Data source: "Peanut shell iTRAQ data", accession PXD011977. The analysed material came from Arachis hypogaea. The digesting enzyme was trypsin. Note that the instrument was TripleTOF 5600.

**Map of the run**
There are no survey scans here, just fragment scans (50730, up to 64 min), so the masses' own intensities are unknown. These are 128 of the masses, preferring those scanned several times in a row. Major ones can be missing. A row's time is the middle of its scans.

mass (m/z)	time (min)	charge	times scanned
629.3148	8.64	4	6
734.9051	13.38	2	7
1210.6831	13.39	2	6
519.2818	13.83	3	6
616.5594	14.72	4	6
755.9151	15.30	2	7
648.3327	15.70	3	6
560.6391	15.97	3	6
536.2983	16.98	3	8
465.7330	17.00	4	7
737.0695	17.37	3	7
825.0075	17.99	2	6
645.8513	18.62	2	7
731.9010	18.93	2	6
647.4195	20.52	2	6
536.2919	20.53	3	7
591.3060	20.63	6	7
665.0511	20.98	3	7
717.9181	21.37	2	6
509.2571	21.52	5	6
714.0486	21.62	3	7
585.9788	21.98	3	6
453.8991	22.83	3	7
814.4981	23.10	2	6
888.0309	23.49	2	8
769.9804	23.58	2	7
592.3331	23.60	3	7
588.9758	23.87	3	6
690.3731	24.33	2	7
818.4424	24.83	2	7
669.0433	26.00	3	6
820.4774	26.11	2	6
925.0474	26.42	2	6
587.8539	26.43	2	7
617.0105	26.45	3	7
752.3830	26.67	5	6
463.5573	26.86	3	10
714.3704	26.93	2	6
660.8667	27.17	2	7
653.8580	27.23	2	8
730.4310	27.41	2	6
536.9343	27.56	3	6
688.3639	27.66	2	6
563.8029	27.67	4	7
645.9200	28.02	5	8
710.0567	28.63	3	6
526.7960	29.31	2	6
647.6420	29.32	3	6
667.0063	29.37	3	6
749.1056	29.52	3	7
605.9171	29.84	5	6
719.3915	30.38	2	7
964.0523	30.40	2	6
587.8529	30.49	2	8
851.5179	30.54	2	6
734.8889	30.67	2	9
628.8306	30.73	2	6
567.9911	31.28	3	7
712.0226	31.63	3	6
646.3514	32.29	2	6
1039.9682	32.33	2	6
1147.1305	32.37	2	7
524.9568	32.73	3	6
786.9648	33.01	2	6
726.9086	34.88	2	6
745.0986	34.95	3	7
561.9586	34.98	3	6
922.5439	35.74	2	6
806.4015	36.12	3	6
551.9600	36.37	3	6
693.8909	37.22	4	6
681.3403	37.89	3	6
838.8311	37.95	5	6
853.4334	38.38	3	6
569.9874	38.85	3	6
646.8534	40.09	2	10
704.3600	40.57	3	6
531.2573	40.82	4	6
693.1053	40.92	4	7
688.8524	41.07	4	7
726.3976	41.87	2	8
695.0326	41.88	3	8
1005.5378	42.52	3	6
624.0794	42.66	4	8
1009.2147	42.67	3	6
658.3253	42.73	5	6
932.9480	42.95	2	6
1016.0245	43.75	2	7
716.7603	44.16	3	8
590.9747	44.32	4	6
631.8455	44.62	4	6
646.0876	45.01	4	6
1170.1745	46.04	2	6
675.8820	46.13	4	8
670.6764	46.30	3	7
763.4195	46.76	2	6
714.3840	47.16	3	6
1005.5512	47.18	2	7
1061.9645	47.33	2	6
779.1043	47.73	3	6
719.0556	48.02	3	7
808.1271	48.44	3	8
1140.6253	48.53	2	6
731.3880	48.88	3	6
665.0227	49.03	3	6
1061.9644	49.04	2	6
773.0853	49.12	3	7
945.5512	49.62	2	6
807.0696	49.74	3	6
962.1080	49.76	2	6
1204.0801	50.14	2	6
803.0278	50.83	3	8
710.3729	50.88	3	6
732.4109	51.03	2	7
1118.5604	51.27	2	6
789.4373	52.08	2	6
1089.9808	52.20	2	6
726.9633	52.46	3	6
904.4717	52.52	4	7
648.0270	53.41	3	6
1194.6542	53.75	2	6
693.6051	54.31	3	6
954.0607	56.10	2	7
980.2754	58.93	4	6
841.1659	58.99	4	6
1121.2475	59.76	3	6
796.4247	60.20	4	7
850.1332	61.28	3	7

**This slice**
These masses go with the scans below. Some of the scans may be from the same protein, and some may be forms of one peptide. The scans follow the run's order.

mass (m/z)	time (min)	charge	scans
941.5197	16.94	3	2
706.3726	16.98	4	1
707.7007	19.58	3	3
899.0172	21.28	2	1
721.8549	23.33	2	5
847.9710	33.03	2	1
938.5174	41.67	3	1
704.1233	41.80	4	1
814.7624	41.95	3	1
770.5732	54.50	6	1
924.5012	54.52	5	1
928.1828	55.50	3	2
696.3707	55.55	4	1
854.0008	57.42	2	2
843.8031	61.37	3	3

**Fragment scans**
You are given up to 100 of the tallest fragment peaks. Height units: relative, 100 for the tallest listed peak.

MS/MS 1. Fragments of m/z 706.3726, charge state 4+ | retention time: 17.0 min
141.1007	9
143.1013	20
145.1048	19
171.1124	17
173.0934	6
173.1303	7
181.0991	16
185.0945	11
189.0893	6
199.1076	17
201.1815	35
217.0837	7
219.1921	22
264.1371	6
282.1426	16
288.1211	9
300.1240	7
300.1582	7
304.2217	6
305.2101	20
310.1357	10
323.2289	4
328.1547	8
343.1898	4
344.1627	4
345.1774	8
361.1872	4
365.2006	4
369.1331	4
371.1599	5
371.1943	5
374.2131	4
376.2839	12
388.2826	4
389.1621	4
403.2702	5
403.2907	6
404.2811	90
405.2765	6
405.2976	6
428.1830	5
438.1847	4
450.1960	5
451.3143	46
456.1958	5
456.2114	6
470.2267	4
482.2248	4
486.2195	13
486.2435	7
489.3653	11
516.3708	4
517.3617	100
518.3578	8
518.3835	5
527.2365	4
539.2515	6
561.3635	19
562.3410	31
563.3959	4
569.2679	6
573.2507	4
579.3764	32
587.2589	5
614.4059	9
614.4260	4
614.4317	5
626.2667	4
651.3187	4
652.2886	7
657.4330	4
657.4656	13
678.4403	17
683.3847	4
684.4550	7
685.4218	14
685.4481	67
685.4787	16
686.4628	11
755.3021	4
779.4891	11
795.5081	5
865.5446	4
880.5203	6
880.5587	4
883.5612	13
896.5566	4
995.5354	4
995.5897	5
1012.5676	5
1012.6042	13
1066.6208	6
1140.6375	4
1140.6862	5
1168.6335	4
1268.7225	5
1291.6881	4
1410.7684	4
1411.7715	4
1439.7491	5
Ranked matches:
  (+304.21)-VLPAPTEQTSEPTTADTTVQK(+304.21) (confidence 99%)
Source protein: Rhodanese domain-containing protein (Ahy_A06g027654, A0A445CPC8)
Peaks accounted for: [(451.3143, "y1"), (579.3764, "y2"), (678.4403, "y3"), (779.4891, "y4"), (1066.6208, "y7"), (1268.7225, "y9"), (683.3847, "y10++"), (404.2811, "b1"), (517.3617, "b2"), (614.4260, "b3"), (685.4481, "b4"), (883.5612, "b6"), (1012.6042, "b7"), (1140.6375, "b8"), (561.3635, "y2-H2O"), (562.3410, "y2-NH3"), (865.5446, "b6-H2O"), (1439.7491, "b11-H2O"), (376.2839, "a1"), (489.3653, "a2"), (1411.7715, "p++"), (171.1124, "int PT-CO"), (173.0934, "int TA"), (181.0991, "int PT-H2O"), (199.1076, "int PT"), (217.0837, "int SE"), (288.1211, "int TAD"), (371.1943, "int PTTA"), (456.2114, "int PTEQ"), (486.2195, "int PTTAD"), (305.2101, "cleaved tag")]

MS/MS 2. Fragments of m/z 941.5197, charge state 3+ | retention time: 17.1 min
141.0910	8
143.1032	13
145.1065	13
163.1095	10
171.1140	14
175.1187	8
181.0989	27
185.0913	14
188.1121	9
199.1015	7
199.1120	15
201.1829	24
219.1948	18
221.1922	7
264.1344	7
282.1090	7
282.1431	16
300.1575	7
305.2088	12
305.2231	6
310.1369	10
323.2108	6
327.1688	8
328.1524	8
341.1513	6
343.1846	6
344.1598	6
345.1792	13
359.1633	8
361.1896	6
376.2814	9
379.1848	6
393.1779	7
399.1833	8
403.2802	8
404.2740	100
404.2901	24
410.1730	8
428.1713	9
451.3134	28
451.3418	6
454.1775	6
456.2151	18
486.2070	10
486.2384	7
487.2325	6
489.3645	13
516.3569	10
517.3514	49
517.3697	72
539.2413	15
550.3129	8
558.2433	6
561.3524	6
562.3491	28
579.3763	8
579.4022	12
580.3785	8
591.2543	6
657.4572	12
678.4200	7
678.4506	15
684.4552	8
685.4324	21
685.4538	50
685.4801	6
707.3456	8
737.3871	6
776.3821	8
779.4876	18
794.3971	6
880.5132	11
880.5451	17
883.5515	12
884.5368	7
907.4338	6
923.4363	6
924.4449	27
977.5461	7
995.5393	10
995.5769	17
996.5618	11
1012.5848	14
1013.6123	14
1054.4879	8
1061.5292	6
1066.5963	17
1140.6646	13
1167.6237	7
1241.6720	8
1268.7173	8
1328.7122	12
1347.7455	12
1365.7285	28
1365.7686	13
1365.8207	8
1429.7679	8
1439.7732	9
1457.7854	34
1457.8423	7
The same neutral mass as scan 1, in a different charge state and at about the same time. The peaks in common include scan 1's b4, b6, b7, y1, y2, y3, y4 and y9.
Ranked matches:
  (+304.21)-VLPAPTEQTSEPTTADTTVQK(+304.21) (confidence 99%)
Source protein: Rhodanese domain-containing protein (Ahy_A06g027654, A0A445CPC8)
Peaks accounted for: [(451.3134, "y1"), (579.3763, "y2"), (678.4506, "y3"), (779.4876, "y4"), (880.5451, "y5"), (995.5769, "y6"), (1066.5963, "y7"), (1268.7173, "y9"), (1365.7686, "y10"), (404.2740, "b1"), (517.3697, "b2"), (685.4538, "b4"), (883.5515, "b6"), (1012.5848, "b7"), (1140.6646, "b8"), (1328.7122, "b10"), (1457.7854, "b11"), (562.3491, "y2-NH3"), (977.5461, "y6-H2O"), (1347.7455, "y10-H2O"), (1439.7732, "b11-H2O"), (376.2814, "a1"), (489.3645, "a2"), (657.4572, "a4"), (282.1431, "int PTT-H2O"), (300.1575, "int PTT"), (310.1369, "int PTE-H2O"), (328.1524, "int PTE")]

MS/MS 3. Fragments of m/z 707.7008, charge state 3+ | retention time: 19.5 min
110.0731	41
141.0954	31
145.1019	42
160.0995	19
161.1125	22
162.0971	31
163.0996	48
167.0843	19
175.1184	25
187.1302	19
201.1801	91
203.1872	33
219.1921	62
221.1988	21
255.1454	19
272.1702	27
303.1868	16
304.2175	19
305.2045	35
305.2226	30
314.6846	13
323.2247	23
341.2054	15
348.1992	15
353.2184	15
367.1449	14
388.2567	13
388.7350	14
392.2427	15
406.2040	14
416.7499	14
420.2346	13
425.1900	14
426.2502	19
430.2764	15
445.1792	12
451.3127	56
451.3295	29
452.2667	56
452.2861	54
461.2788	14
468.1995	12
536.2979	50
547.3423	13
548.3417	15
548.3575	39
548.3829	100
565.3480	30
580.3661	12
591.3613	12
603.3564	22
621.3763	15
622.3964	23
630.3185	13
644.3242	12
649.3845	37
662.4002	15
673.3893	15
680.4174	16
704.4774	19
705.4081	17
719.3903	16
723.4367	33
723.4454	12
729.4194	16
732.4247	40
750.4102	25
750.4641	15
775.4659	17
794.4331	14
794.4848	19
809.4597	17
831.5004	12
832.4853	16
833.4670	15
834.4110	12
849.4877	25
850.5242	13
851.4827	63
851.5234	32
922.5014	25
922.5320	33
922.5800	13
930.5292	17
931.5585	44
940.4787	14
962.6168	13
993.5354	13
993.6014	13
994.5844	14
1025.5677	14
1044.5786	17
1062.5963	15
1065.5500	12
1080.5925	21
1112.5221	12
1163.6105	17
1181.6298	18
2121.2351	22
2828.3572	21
Ranked matches:
  (+304.21)-FIGTAGAASTMM(+15.99)NPK(+304.21) (confidence 90%)
  (+304.21)-FIGTAGAASTM(+15.99)MNPK(+304.21) (confidence 5%)
Source protein: Uncharacterized protein (Ahy_A07g037359, A0A445CIH8)
Fragments explained for the leading candidate: [(451.3127, "y1"), (809.4597, "y4"), (940.4787, "y5"), (452.2861, "b1"), (622.3964, "b3"), (723.4367, "b4"), (794.4848, "b5"), (851.4827, "b6"), (922.5320, "b7"), (1080.5925, "b9"), (1181.6298, "b10"), (833.4670, "b6-H2O"), (1062.5963, "b9-H2O")]

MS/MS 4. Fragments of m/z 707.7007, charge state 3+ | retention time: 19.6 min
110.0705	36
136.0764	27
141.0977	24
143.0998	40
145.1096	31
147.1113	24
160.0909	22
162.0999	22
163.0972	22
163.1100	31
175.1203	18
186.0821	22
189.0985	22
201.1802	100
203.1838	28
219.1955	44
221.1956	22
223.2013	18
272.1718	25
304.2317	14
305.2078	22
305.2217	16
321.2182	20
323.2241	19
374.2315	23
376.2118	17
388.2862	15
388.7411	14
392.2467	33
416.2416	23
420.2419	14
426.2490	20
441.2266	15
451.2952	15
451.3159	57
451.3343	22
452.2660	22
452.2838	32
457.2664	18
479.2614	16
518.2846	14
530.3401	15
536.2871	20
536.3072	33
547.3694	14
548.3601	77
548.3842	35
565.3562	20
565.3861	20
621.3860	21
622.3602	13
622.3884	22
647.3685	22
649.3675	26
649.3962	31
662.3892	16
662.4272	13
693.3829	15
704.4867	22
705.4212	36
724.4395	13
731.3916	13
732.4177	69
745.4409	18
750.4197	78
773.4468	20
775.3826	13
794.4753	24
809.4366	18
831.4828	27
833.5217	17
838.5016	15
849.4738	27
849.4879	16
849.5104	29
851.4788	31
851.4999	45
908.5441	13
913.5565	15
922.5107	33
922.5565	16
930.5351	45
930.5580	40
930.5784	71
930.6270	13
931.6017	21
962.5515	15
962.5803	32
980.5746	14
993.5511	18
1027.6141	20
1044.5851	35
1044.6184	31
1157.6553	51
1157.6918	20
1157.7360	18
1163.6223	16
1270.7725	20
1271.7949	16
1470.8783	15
Same precursor as scan 3 and at about the same time. The peaks in common include scan 3's b1, b3, b5, b6, b7 and y1.
Ranked matches:
  (+304.21)-FIGTAGAASTMM(+15.99)NPK(+304.21) (confidence 75%)
  (+304.21)-FIGTAGAASTM(+15.99)MNPK(+304.21) (confidence 10%)
Source protein: Uncharacterized protein (Ahy_A07g037359, A0A445CIH8)
Fragments explained for the leading candidate: [(451.3159, "y1"), (548.3601, "y2"), (809.4366, "y4"), (452.2838, "b1"), (565.3562, "b2"), (622.3884, "b3"), (794.4753, "b5"), (851.4999, "b6"), (922.5107, "b7"), (993.5511, "b8"), (705.4212, "b4-H2O"), (1163.6223, "b10-H2O")]

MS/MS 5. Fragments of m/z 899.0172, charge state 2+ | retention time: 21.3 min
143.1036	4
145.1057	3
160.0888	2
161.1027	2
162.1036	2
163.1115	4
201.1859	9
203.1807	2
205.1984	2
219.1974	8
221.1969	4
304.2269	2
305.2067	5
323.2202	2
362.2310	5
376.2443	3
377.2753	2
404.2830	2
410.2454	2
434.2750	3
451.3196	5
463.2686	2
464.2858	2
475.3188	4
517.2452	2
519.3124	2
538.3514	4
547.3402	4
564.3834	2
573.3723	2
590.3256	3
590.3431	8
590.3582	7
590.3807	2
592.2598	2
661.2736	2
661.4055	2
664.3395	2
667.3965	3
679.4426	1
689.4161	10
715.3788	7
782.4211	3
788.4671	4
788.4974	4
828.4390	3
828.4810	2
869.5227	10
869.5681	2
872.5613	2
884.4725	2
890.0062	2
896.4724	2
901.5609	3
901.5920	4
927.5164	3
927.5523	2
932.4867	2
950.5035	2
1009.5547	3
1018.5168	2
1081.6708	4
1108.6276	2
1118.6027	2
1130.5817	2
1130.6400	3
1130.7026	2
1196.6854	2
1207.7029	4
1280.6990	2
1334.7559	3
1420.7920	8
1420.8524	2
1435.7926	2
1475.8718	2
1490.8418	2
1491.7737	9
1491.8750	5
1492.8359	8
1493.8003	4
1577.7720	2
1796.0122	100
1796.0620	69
Ranked matches:
  (+304.21)-GIDVVLNDESK(+304.21) (confidence 99%)
Source protein: Uncharacterized protein (Ahy_A07g037359, A0A445CIH8)
Peaks accounted for: [(451.3196, "y1"), (538.3514, "y2"), (667.3965, "y3"), (782.4211, "y4"), (896.4724, "y5"), (1009.5547, "y6"), (1108.6276, "y7"), (1207.7029, "y8"), (1435.7926, "y10"), (362.2310, "b1"), (475.3188, "b2"), (590.3431, "b3"), (689.4161, "b4"), (788.4671, "b5"), (901.5609, "b6"), (1130.6400, "b8"), (890.0062, "p-H2O++")]

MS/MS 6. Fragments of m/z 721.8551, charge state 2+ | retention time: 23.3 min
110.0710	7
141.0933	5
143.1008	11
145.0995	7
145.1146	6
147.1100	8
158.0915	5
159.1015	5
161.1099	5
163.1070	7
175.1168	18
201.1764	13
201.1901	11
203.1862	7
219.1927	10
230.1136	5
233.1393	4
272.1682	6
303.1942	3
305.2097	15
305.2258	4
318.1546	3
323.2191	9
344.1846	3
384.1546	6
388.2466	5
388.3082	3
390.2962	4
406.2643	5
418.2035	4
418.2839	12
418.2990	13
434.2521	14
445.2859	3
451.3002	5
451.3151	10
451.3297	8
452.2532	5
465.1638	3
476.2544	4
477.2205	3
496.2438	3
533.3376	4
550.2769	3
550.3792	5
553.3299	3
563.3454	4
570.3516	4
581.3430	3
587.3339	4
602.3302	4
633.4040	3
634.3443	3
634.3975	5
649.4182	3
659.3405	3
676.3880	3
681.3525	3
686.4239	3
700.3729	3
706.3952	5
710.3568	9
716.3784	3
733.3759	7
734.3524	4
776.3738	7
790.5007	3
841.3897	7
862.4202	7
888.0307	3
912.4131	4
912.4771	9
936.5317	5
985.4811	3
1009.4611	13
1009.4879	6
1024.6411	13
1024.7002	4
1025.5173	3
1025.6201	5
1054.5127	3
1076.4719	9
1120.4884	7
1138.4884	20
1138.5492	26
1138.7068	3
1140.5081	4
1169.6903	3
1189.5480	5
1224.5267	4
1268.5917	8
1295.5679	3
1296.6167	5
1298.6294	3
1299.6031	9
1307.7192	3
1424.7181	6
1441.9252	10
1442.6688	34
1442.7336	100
Ranked matches:
  (+304.21)-EFEMALQDR (confidence 90%)
Source protein: Uncharacterized protein (Ahy_A07g037359, A0A445CIH8)
Peaks accounted for: [(175.1168, "y1"), (418.2035, "y3"), (602.3302, "y5"), (733.3759, "y6"), (862.4202, "y7"), (1009.4879, "y8"), (434.2521, "b1"), (710.3568, "b3"), (1025.5173, "b6"), (1268.5917, "b8"), (158.0915, "y1-NH3"), (496.2438, "y8-H2O++"), (406.2643, "a1"), (553.3299, "a2"), (305.2097, "cleaved tag")]

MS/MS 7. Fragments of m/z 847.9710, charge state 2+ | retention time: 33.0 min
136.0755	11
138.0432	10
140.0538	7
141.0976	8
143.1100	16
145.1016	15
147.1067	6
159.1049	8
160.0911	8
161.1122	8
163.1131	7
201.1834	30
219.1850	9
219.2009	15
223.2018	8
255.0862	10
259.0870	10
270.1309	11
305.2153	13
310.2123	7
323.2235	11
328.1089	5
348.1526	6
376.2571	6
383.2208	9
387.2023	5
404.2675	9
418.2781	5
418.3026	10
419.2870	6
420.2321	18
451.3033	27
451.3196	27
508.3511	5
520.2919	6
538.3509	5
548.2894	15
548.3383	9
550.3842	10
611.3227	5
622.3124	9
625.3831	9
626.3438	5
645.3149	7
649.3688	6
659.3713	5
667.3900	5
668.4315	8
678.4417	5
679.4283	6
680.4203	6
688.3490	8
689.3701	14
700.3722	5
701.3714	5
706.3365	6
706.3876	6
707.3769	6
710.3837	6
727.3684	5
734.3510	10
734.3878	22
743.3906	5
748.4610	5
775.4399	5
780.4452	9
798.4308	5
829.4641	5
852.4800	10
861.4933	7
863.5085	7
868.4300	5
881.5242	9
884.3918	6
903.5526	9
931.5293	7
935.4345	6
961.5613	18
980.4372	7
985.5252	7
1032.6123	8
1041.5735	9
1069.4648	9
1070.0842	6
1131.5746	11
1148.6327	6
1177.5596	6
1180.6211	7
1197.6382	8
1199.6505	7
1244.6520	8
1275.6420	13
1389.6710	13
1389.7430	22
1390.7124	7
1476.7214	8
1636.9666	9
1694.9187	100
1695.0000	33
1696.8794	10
Ranked matches:
  (+304.21)-DQWPWNIK(+304.21) (confidence 90%)
Source protein: Transcription initiation factor TFIID subunit 15b (Ahy_B01g051716, A0A445AMM9)
Peaks accounted for: [(451.3196, "y1"), (678.4417, "y3"), (961.5613, "y5"), (420.2321, "b1"), (548.2894, "b2"), (734.3878, "b3"), (1131.5746, "b6"), (1244.6520, "b7"), (706.3876, "a3")]

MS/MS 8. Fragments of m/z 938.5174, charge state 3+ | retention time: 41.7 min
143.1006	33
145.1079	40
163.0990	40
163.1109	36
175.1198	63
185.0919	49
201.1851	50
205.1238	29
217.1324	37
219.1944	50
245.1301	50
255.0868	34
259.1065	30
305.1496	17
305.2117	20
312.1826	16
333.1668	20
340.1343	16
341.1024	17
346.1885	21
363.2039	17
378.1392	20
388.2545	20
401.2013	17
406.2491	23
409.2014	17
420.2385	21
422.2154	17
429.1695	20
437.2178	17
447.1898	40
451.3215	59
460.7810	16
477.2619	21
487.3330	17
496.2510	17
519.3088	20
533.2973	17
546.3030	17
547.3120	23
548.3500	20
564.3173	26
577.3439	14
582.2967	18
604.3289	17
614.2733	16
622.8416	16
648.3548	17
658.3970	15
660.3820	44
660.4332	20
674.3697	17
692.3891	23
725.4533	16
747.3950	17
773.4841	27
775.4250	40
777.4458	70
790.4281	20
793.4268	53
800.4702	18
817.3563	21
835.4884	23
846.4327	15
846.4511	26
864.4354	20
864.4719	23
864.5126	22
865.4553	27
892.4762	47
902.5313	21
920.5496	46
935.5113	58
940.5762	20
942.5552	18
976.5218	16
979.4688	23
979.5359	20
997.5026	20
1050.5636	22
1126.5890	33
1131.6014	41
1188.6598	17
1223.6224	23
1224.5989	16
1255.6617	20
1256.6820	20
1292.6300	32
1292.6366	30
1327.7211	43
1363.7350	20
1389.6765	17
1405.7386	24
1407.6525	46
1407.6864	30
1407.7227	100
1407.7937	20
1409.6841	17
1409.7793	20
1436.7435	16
Ranked matches:
  (+304.21)-AGNLIEDNITVSTFNPPFQK(+304.21) (confidence 90%)
Source protein: Protein SIEVE ELEMENT OCCLUSION B (Ahy_A02g005455, A0A445E770)
Peaks accounted for: [(451.3215, "y1"), (920.5496, "y5"), (460.7810, "y5++"), (547.3120, "b3"), (773.4841, "b5"), (902.5313, "b6"), (1131.6014, "b8"), (1327.7211, "b10-H2O"), (305.2117, "cleaved tag")]

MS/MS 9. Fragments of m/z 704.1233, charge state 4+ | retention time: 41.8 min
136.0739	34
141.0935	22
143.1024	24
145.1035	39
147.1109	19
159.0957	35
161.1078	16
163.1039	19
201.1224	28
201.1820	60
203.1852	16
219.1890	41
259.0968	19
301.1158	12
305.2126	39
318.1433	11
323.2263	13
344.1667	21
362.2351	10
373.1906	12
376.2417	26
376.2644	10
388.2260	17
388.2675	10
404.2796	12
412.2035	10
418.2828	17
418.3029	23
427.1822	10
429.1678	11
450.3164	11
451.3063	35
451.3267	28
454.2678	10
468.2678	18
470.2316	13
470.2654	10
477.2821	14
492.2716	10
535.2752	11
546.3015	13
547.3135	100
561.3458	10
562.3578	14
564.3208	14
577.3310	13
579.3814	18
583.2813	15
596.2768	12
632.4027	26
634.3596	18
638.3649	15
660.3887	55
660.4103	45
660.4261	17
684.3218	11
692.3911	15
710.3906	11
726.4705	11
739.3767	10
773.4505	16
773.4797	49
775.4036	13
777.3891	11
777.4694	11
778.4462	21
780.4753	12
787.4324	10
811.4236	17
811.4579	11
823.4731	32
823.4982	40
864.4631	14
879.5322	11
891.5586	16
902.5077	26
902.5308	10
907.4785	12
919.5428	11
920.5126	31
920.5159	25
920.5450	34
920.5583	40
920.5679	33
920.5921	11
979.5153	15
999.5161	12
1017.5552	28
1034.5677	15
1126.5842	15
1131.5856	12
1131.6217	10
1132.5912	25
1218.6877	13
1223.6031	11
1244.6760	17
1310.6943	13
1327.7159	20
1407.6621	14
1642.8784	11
The same neutral mass as scan 8, at another charge and at about the same time. The peaks in common include that scan's b3, b5, b6, b8, y1 and y5.
Ranked matches:
  (+304.21)-AGNLIEDNITVSTFNPPFQK(+304.21) (confidence 99%)
Source protein: Protein SIEVE ELEMENT OCCLUSION B (Ahy_A02g005455, A0A445E770)
Peaks accounted for: [(451.3267, "y1"), (579.3814, "y2"), (823.4982, "y4"), (920.5450, "y5"), (547.3135, "b3"), (660.3887, "b4"), (773.4797, "b5"), (902.5308, "b6"), (1017.5552, "b7"), (1131.5856, "b8"), (1244.6760, "b9"), (562.3578, "y2-NH3"), (1327.7159, "b10-H2O"), (632.4027, "a4"), (305.2126, "cleaved tag")]

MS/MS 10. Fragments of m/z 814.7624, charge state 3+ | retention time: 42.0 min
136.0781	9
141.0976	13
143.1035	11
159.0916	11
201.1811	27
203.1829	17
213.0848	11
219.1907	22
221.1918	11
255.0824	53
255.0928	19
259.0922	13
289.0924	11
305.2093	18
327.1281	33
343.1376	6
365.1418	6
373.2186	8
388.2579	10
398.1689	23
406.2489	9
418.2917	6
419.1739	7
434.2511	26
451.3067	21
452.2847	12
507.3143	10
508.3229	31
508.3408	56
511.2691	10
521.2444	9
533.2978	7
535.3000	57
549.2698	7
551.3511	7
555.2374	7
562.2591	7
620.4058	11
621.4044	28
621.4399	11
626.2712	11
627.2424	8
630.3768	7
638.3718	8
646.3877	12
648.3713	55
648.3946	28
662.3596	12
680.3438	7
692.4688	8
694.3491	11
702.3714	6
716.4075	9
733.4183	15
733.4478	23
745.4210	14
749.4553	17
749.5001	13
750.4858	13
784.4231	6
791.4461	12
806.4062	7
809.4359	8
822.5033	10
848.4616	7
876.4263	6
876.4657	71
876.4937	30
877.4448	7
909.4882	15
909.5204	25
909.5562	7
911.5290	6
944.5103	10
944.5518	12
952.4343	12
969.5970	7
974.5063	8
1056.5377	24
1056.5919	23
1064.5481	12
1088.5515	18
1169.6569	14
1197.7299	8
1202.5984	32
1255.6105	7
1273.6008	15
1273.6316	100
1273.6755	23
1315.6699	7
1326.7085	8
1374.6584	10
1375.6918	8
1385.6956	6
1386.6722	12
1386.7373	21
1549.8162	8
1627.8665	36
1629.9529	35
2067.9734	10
Ranked matches:
  (+304.21)-TELPMPDNALFC(+57.02)GALGK(+304.21) (confidence 99%)
Source protein: Monocopper oxidase-like protein (Ahy_B01g053834, A0A445ASR0)
Peaks accounted for: [(508.3408, "y2"), (692.4688, "y4"), (749.5001, "y5"), (909.5204, "y6"), (1056.5919, "y7"), (1169.6569, "y8"), (535.3000, "b2"), (648.3946, "b3"), (876.4937, "b5"), (1088.5515, "b7"), (1202.5984, "b8"), (1273.6316, "b9"), (1386.7373, "b10"), (1549.8162, "y12-NH3"), (630.3768, "b3-H2O"), (1255.6105, "b9-H2O"), (507.3143, "a2"), (620.4058, "a3"), (398.1689, "int PDNA")]

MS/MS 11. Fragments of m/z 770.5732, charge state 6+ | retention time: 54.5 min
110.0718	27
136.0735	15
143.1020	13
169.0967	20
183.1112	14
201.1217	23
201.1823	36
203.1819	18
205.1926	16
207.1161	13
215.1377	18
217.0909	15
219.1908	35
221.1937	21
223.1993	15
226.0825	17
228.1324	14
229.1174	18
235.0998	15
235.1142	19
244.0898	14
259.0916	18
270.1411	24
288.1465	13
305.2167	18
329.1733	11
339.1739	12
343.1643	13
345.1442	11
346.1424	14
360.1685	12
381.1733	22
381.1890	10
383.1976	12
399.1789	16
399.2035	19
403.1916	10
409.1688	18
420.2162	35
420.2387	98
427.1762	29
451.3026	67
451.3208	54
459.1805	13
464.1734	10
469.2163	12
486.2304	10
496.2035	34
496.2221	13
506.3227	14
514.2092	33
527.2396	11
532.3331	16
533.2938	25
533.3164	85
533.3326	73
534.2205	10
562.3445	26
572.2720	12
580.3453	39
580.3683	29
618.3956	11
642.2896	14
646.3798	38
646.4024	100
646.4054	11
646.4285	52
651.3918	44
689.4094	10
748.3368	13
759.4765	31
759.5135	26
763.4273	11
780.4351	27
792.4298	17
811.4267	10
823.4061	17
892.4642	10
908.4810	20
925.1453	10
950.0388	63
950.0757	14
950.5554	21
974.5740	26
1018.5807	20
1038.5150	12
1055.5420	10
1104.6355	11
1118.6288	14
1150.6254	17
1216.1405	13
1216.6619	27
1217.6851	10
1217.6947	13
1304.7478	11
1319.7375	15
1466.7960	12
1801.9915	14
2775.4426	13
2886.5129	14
Ranked matches:
  (+304.21)-DIIISGAENISSVEIENVMYTHPAILEASVVARPDEK(+304.21) (confidence 90%)
Source protein: Acetate/butyrate--CoA ligase AAE7, peroxisomal (Ahy_B01g055564, A0A445AWH6)
Peaks accounted for: [(451.3208, "y1"), (580.3683, "y2"), (792.4298, "y4"), (1118.6288, "y7"), (1217.6947, "y8"), (1304.7478, "y9"), (1801.9915, "y14"), (950.0388, "y15++"), (1018.5807, "y16++"), (1150.6254, "y18++"), (1216.1405, "y19++"), (925.1453, "y22+++"), (2886.5129, "y23"), (420.2387, "b1"), (533.3164, "b2"), (646.4054, "b3"), (759.4765, "b4"), (974.5740, "b7"), (1217.6851, "b9"), (562.3445, "y2-H2O"), (110.0718, "imm. H"), (136.0735, "imm. Y")]

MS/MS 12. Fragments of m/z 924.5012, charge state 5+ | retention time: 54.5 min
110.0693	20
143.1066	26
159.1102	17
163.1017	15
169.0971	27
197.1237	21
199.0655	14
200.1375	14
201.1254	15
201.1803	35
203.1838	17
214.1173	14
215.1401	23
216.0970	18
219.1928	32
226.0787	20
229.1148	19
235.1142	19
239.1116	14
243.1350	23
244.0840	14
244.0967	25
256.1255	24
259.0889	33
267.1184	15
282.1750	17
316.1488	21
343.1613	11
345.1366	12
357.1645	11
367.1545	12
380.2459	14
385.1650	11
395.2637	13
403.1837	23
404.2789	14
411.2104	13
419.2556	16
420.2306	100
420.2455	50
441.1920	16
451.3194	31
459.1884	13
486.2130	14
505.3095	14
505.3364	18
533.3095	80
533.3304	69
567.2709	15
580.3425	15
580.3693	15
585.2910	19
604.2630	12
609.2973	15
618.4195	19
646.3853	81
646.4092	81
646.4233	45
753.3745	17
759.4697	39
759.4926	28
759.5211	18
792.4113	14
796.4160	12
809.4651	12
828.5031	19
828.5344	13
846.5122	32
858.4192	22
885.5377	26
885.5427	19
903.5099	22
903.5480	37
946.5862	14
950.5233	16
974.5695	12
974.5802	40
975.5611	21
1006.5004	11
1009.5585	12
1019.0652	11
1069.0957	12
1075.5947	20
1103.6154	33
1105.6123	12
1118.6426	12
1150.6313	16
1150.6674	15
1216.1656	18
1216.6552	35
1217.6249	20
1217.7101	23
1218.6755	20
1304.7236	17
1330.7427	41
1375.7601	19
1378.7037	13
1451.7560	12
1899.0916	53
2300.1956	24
Same neutral mass as scan 11, in a different charge state and at about the same time. The peaks in common include scan 11's b7, y1, y2, y7, y8, y9, y18++ and y19++.
Ranked matches:
  (+304.21)-DIIISGAENISSVEIENVMYTHPAILEASVVARPDEK(+304.21) (confidence 99%)
Source protein: Acetate/butyrate--CoA ligase AAE7, peroxisomal (Ahy_B01g055564, A0A445AWH6)
Peaks accounted for: [(451.3194, "y1"), (580.3693, "y2"), (1118.6426, "y7"), (1217.7101, "y8"), (1304.7236, "y9"), (1375.7601, "y10"), (809.4651, "y12++"), (1899.0916, "y15"), (1069.0957, "y17++"), (1150.6313, "y18++"), (1216.1656, "y19++"), (420.2455, "b1"), (533.3304, "b2"), (646.4092, "b3"), (759.4926, "b4"), (846.5122, "b5"), (903.5480, "b6"), (974.5802, "b7"), (1103.6154, "b8"), (1330.7427, "b10"), (282.1750, "y2-NH3++"), (1009.5585, "y16-H2O++"), (1378.7037, "y22-NH3++"), (828.5031, "b5-H2O"), (885.5377, "b6-H2O"), (505.3364, "a2"), (618.4195, "a3"), (946.5862, "a7"), (216.0970, "int SGA"), (316.1488, "int SVE"), (343.1613, "int ENV"), (395.2637, "int PAIL"), (403.1837, "int SSVE"), (110.0693, "imm. H")]

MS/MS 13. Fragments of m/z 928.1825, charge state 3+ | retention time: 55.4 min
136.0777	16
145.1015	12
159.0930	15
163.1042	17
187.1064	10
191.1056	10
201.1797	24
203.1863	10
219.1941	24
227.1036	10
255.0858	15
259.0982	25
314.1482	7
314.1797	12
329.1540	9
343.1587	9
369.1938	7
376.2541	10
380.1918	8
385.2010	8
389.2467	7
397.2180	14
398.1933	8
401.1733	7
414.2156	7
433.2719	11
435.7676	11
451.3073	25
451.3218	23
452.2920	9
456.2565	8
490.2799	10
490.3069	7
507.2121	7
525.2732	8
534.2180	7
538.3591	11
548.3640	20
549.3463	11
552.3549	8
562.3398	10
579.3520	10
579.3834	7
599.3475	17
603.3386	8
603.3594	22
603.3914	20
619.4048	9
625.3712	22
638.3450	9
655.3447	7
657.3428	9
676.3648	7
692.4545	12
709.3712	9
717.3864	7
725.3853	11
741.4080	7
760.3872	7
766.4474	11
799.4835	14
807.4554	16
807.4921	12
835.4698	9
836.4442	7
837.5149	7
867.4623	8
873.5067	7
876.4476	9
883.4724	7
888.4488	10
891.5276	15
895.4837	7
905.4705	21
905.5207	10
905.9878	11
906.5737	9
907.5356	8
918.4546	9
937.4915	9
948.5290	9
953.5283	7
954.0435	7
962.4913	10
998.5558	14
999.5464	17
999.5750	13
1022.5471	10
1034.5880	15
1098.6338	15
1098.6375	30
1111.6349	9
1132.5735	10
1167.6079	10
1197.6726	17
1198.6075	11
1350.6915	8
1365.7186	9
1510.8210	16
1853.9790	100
Ranked matches:
  (+304.21)-ANIPVAEVVYGAMEQVDLQK(+304.21) (confidence 90%)
Source protein: a variant or close relative of Uncharacterized protein (Ahy_A07g037359, A0A445CIH8)
Peaks accounted for: [(451.3218, "y1"), (579.3834, "y2"), (692.4545, "y3"), (807.4921, "y4"), (906.5737, "y5"), (1365.7186, "y9"), (376.2541, "b1"), (799.4835, "b5"), (999.5750, "b7"), (1098.6375, "b8"), (562.3398, "y2-NH3"), (883.4724, "y13-H2O++"), (136.0777, "imm. Y")]

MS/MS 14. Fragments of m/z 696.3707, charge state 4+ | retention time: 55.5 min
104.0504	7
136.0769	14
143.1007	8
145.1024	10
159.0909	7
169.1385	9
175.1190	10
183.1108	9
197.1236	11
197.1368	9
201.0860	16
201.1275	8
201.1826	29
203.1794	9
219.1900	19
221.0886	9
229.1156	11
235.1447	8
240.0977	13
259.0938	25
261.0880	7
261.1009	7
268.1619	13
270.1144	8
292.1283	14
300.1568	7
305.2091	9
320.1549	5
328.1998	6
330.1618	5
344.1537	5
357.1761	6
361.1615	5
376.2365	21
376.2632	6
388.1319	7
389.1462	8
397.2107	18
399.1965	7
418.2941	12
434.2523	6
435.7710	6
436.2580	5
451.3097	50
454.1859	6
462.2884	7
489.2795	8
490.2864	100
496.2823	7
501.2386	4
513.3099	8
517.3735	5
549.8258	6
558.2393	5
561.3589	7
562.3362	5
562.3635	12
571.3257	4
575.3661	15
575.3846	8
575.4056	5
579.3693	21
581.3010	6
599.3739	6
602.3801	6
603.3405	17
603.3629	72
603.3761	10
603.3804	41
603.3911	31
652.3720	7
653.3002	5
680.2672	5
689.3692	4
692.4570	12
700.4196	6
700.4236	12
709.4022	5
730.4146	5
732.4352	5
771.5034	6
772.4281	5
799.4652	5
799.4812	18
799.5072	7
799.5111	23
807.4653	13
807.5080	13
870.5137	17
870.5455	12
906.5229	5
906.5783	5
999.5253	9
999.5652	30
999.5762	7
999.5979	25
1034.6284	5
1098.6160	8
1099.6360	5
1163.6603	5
Same neutral mass as scan 13, in a different charge state and at about the same time. The peaks in common include scan 13's b7, y2 and y3.
Ranked matches:
  (+304.21)-ANIPVAEVVYGAMEQVDLQK(+304.21) (confidence 99%)
Source protein: a variant or close relative of Uncharacterized protein (Ahy_A07g037359, A0A445CIH8)
Peaks accounted for: [(451.3097, "y1"), (579.3693, "y2"), (692.4570, "y3"), (1034.6284, "y6"), (1163.6603, "y7"), (490.2864, "b2"), (603.3761, "b3"), (700.4236, "b4"), (799.5072, "b5"), (870.5455, "b6"), (999.5762, "b7"), (575.3846, "a3"), (771.5034, "a5"), (292.1283, "int YGA"), (300.1568, "int VAE"), (357.1761, "int EQV"), (389.1462, "int MEQ"), (397.2107, "int PVAE"), (104.0504, "imm. M"), (136.0769, "imm. Y")]

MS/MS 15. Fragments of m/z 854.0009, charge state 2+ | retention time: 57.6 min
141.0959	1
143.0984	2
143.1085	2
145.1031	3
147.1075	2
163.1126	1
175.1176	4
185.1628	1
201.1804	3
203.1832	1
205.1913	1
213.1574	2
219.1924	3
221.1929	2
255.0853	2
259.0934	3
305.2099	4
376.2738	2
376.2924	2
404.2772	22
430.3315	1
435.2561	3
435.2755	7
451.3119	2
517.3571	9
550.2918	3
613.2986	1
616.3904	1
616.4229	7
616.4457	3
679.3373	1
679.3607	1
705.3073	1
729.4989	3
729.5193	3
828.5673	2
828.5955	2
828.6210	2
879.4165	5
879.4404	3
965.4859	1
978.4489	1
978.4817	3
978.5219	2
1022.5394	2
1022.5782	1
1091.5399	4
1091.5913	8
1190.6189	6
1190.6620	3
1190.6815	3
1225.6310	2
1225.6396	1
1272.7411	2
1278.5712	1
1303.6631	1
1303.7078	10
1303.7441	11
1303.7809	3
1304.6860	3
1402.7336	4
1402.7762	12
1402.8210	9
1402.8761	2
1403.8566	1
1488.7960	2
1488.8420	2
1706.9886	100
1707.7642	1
Ranked matches:
  (+304.21)-VLVLVAEEDFLR (confidence 99%)
Source protein: Alpha/beta hydrolase fold-3 domain-containing protein (Ahy_B10g103517, A0A444X3U8)
Peaks accounted for: [(175.1176, "y1"), (435.2755, "y3"), (550.2918, "y4"), (679.3373, "y5"), (879.4165, "y7"), (978.4817, "y8"), (1091.5913, "y9"), (1190.6620, "y10"), (1303.7078, "y11"), (404.2772, "b1"), (517.3571, "b2"), (616.4229, "b3"), (729.5193, "b4"), (828.5955, "b5"), (1272.7411, "b9"), (376.2924, "a1"), (1706.9886, "p"), (305.2099, "cleaved tag")]

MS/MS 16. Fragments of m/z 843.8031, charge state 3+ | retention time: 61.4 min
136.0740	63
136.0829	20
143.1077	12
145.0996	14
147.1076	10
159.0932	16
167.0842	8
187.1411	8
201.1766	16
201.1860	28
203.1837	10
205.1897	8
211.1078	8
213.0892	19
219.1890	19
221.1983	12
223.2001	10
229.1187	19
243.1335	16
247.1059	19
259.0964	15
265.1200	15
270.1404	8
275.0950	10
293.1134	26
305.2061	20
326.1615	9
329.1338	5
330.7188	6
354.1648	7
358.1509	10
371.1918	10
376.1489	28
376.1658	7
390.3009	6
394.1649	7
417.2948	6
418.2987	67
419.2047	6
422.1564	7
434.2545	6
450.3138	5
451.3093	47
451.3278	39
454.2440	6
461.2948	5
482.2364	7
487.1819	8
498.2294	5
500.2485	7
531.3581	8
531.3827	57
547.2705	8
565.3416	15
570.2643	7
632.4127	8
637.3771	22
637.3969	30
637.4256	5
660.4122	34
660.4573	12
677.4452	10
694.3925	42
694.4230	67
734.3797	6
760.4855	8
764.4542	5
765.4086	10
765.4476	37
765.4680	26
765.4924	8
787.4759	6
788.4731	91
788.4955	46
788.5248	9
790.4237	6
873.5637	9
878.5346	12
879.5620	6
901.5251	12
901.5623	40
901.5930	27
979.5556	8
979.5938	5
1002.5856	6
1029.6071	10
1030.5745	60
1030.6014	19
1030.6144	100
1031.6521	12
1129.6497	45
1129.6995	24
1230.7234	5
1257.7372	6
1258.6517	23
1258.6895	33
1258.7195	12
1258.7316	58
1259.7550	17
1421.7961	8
Ranked matches:
  (+304.21)-LLEQLEVEYETLAGWK(+304.21) (confidence 75%)
  something else (confidence 25%)
Peaks accounted for: [(451.3093, "y1"), (637.3969, "y2"), (694.4230, "y3"), (765.4476, "y4"), (878.5346, "y5"), (979.5938, "y6"), (418.2987, "b1"), (531.3827, "b2"), (660.4122, "b3"), (788.4731, "b4"), (901.5623, "b5"), (1030.6144, "b6"), (1129.6995, "b7"), (1258.7195, "b8"), (1421.7961, "b9"), (390.3009, "a1"), (760.4855, "a4"), (1230.7234, "a8"), (371.1918, "int LEQ"), (422.1564, "int EYE"), (136.0740, "imm. Y"), (159.0932, "imm. W")]

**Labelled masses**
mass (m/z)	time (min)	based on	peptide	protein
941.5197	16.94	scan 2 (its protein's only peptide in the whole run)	(+304.21)-VLPAPTEQTSEPTTADTTVQK(+304.21)	Rhodanese domain-containing protein (A0A445CPC8) (rests on one peptide)
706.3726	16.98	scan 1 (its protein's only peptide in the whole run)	(+304.21)-VLPAPTEQTSEPTTADTTVQK(+304.21)	Rhodanese domain-containing protein (A0A445CPC8) (rests on one peptide)
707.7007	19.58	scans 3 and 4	(+304.21)-FIGTAGAASTMM(+15.99)NPK(+304.21) (site uncertain)	Uncharacterized protein (A0A445CIH8)
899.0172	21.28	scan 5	(+304.21)-GIDVVLNDESK(+304.21)	Uncharacterized protein (A0A445CIH8)
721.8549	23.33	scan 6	(+304.21)-EFEMALQDR	Uncharacterized protein (A0A445CIH8)
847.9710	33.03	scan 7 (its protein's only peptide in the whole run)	(+304.21)-DQWPWNIK(+304.21)	Transcription initiation factor TFIID subunit 15b (A0A445AMM9) (rests on one peptide)
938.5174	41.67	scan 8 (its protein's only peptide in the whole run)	(+304.21)-AGNLIEDNITVSTFNPPFQK(+304.21)	Protein SIEVE ELEMENT OCCLUSION B (A0A445E770) (rests on one peptide)
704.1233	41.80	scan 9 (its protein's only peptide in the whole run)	(+304.21)-AGNLIEDNITVSTFNPPFQK(+304.21)	Protein SIEVE ELEMENT OCCLUSION B (A0A445E770) (rests on one peptide)
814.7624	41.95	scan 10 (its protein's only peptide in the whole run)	(+304.21)-TELPMPDNALFC(+57.02)GALGK(+304.21)	Monocopper oxidase-like protein (A0A445ASR0) (rests on one peptide)
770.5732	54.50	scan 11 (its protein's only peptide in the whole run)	(+304.21)-DIIISGAENISSVEIENVMYTHPAILEASVVARPDEK(+304.21)	Acetate/butyrate--CoA ligase AAE7, peroxisomal (A0A445AWH6) (rests on one peptide)
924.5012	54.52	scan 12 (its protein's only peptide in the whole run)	(+304.21)-DIIISGAENISSVEIENVMYTHPAILEASVVARPDEK(+304.21)	Acetate/butyrate--CoA ligase AAE7, peroxisomal (A0A445AWH6) (rests on one peptide)
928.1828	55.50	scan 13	(+304.21)-ANIPVAEVVYGAMEQVDLQK(+304.21)	a variant or close relative of Uncharacterized protein (A0A445CIH8)
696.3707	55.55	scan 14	(+304.21)-ANIPVAEVVYGAMEQVDLQK(+304.21)	a variant or close relative of Uncharacterized protein (A0A445CIH8)
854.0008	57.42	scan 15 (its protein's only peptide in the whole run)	(+304.21)-VLVLVAEEDFLR	Alpha/beta hydrolase fold-3 domain-containing protein (A0A444X3U8) (rests on one peptide)
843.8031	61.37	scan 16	(+304.21)-LLEQLEVEYETLAGWK(+304.21) (uncertain)	-

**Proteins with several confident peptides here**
- Scans 3, 4, 5, 6, 13 and 14: 4 peptides of Uncharacterized protein (Ahy_A07g037359, A0A445CIH8) or of its close relatives.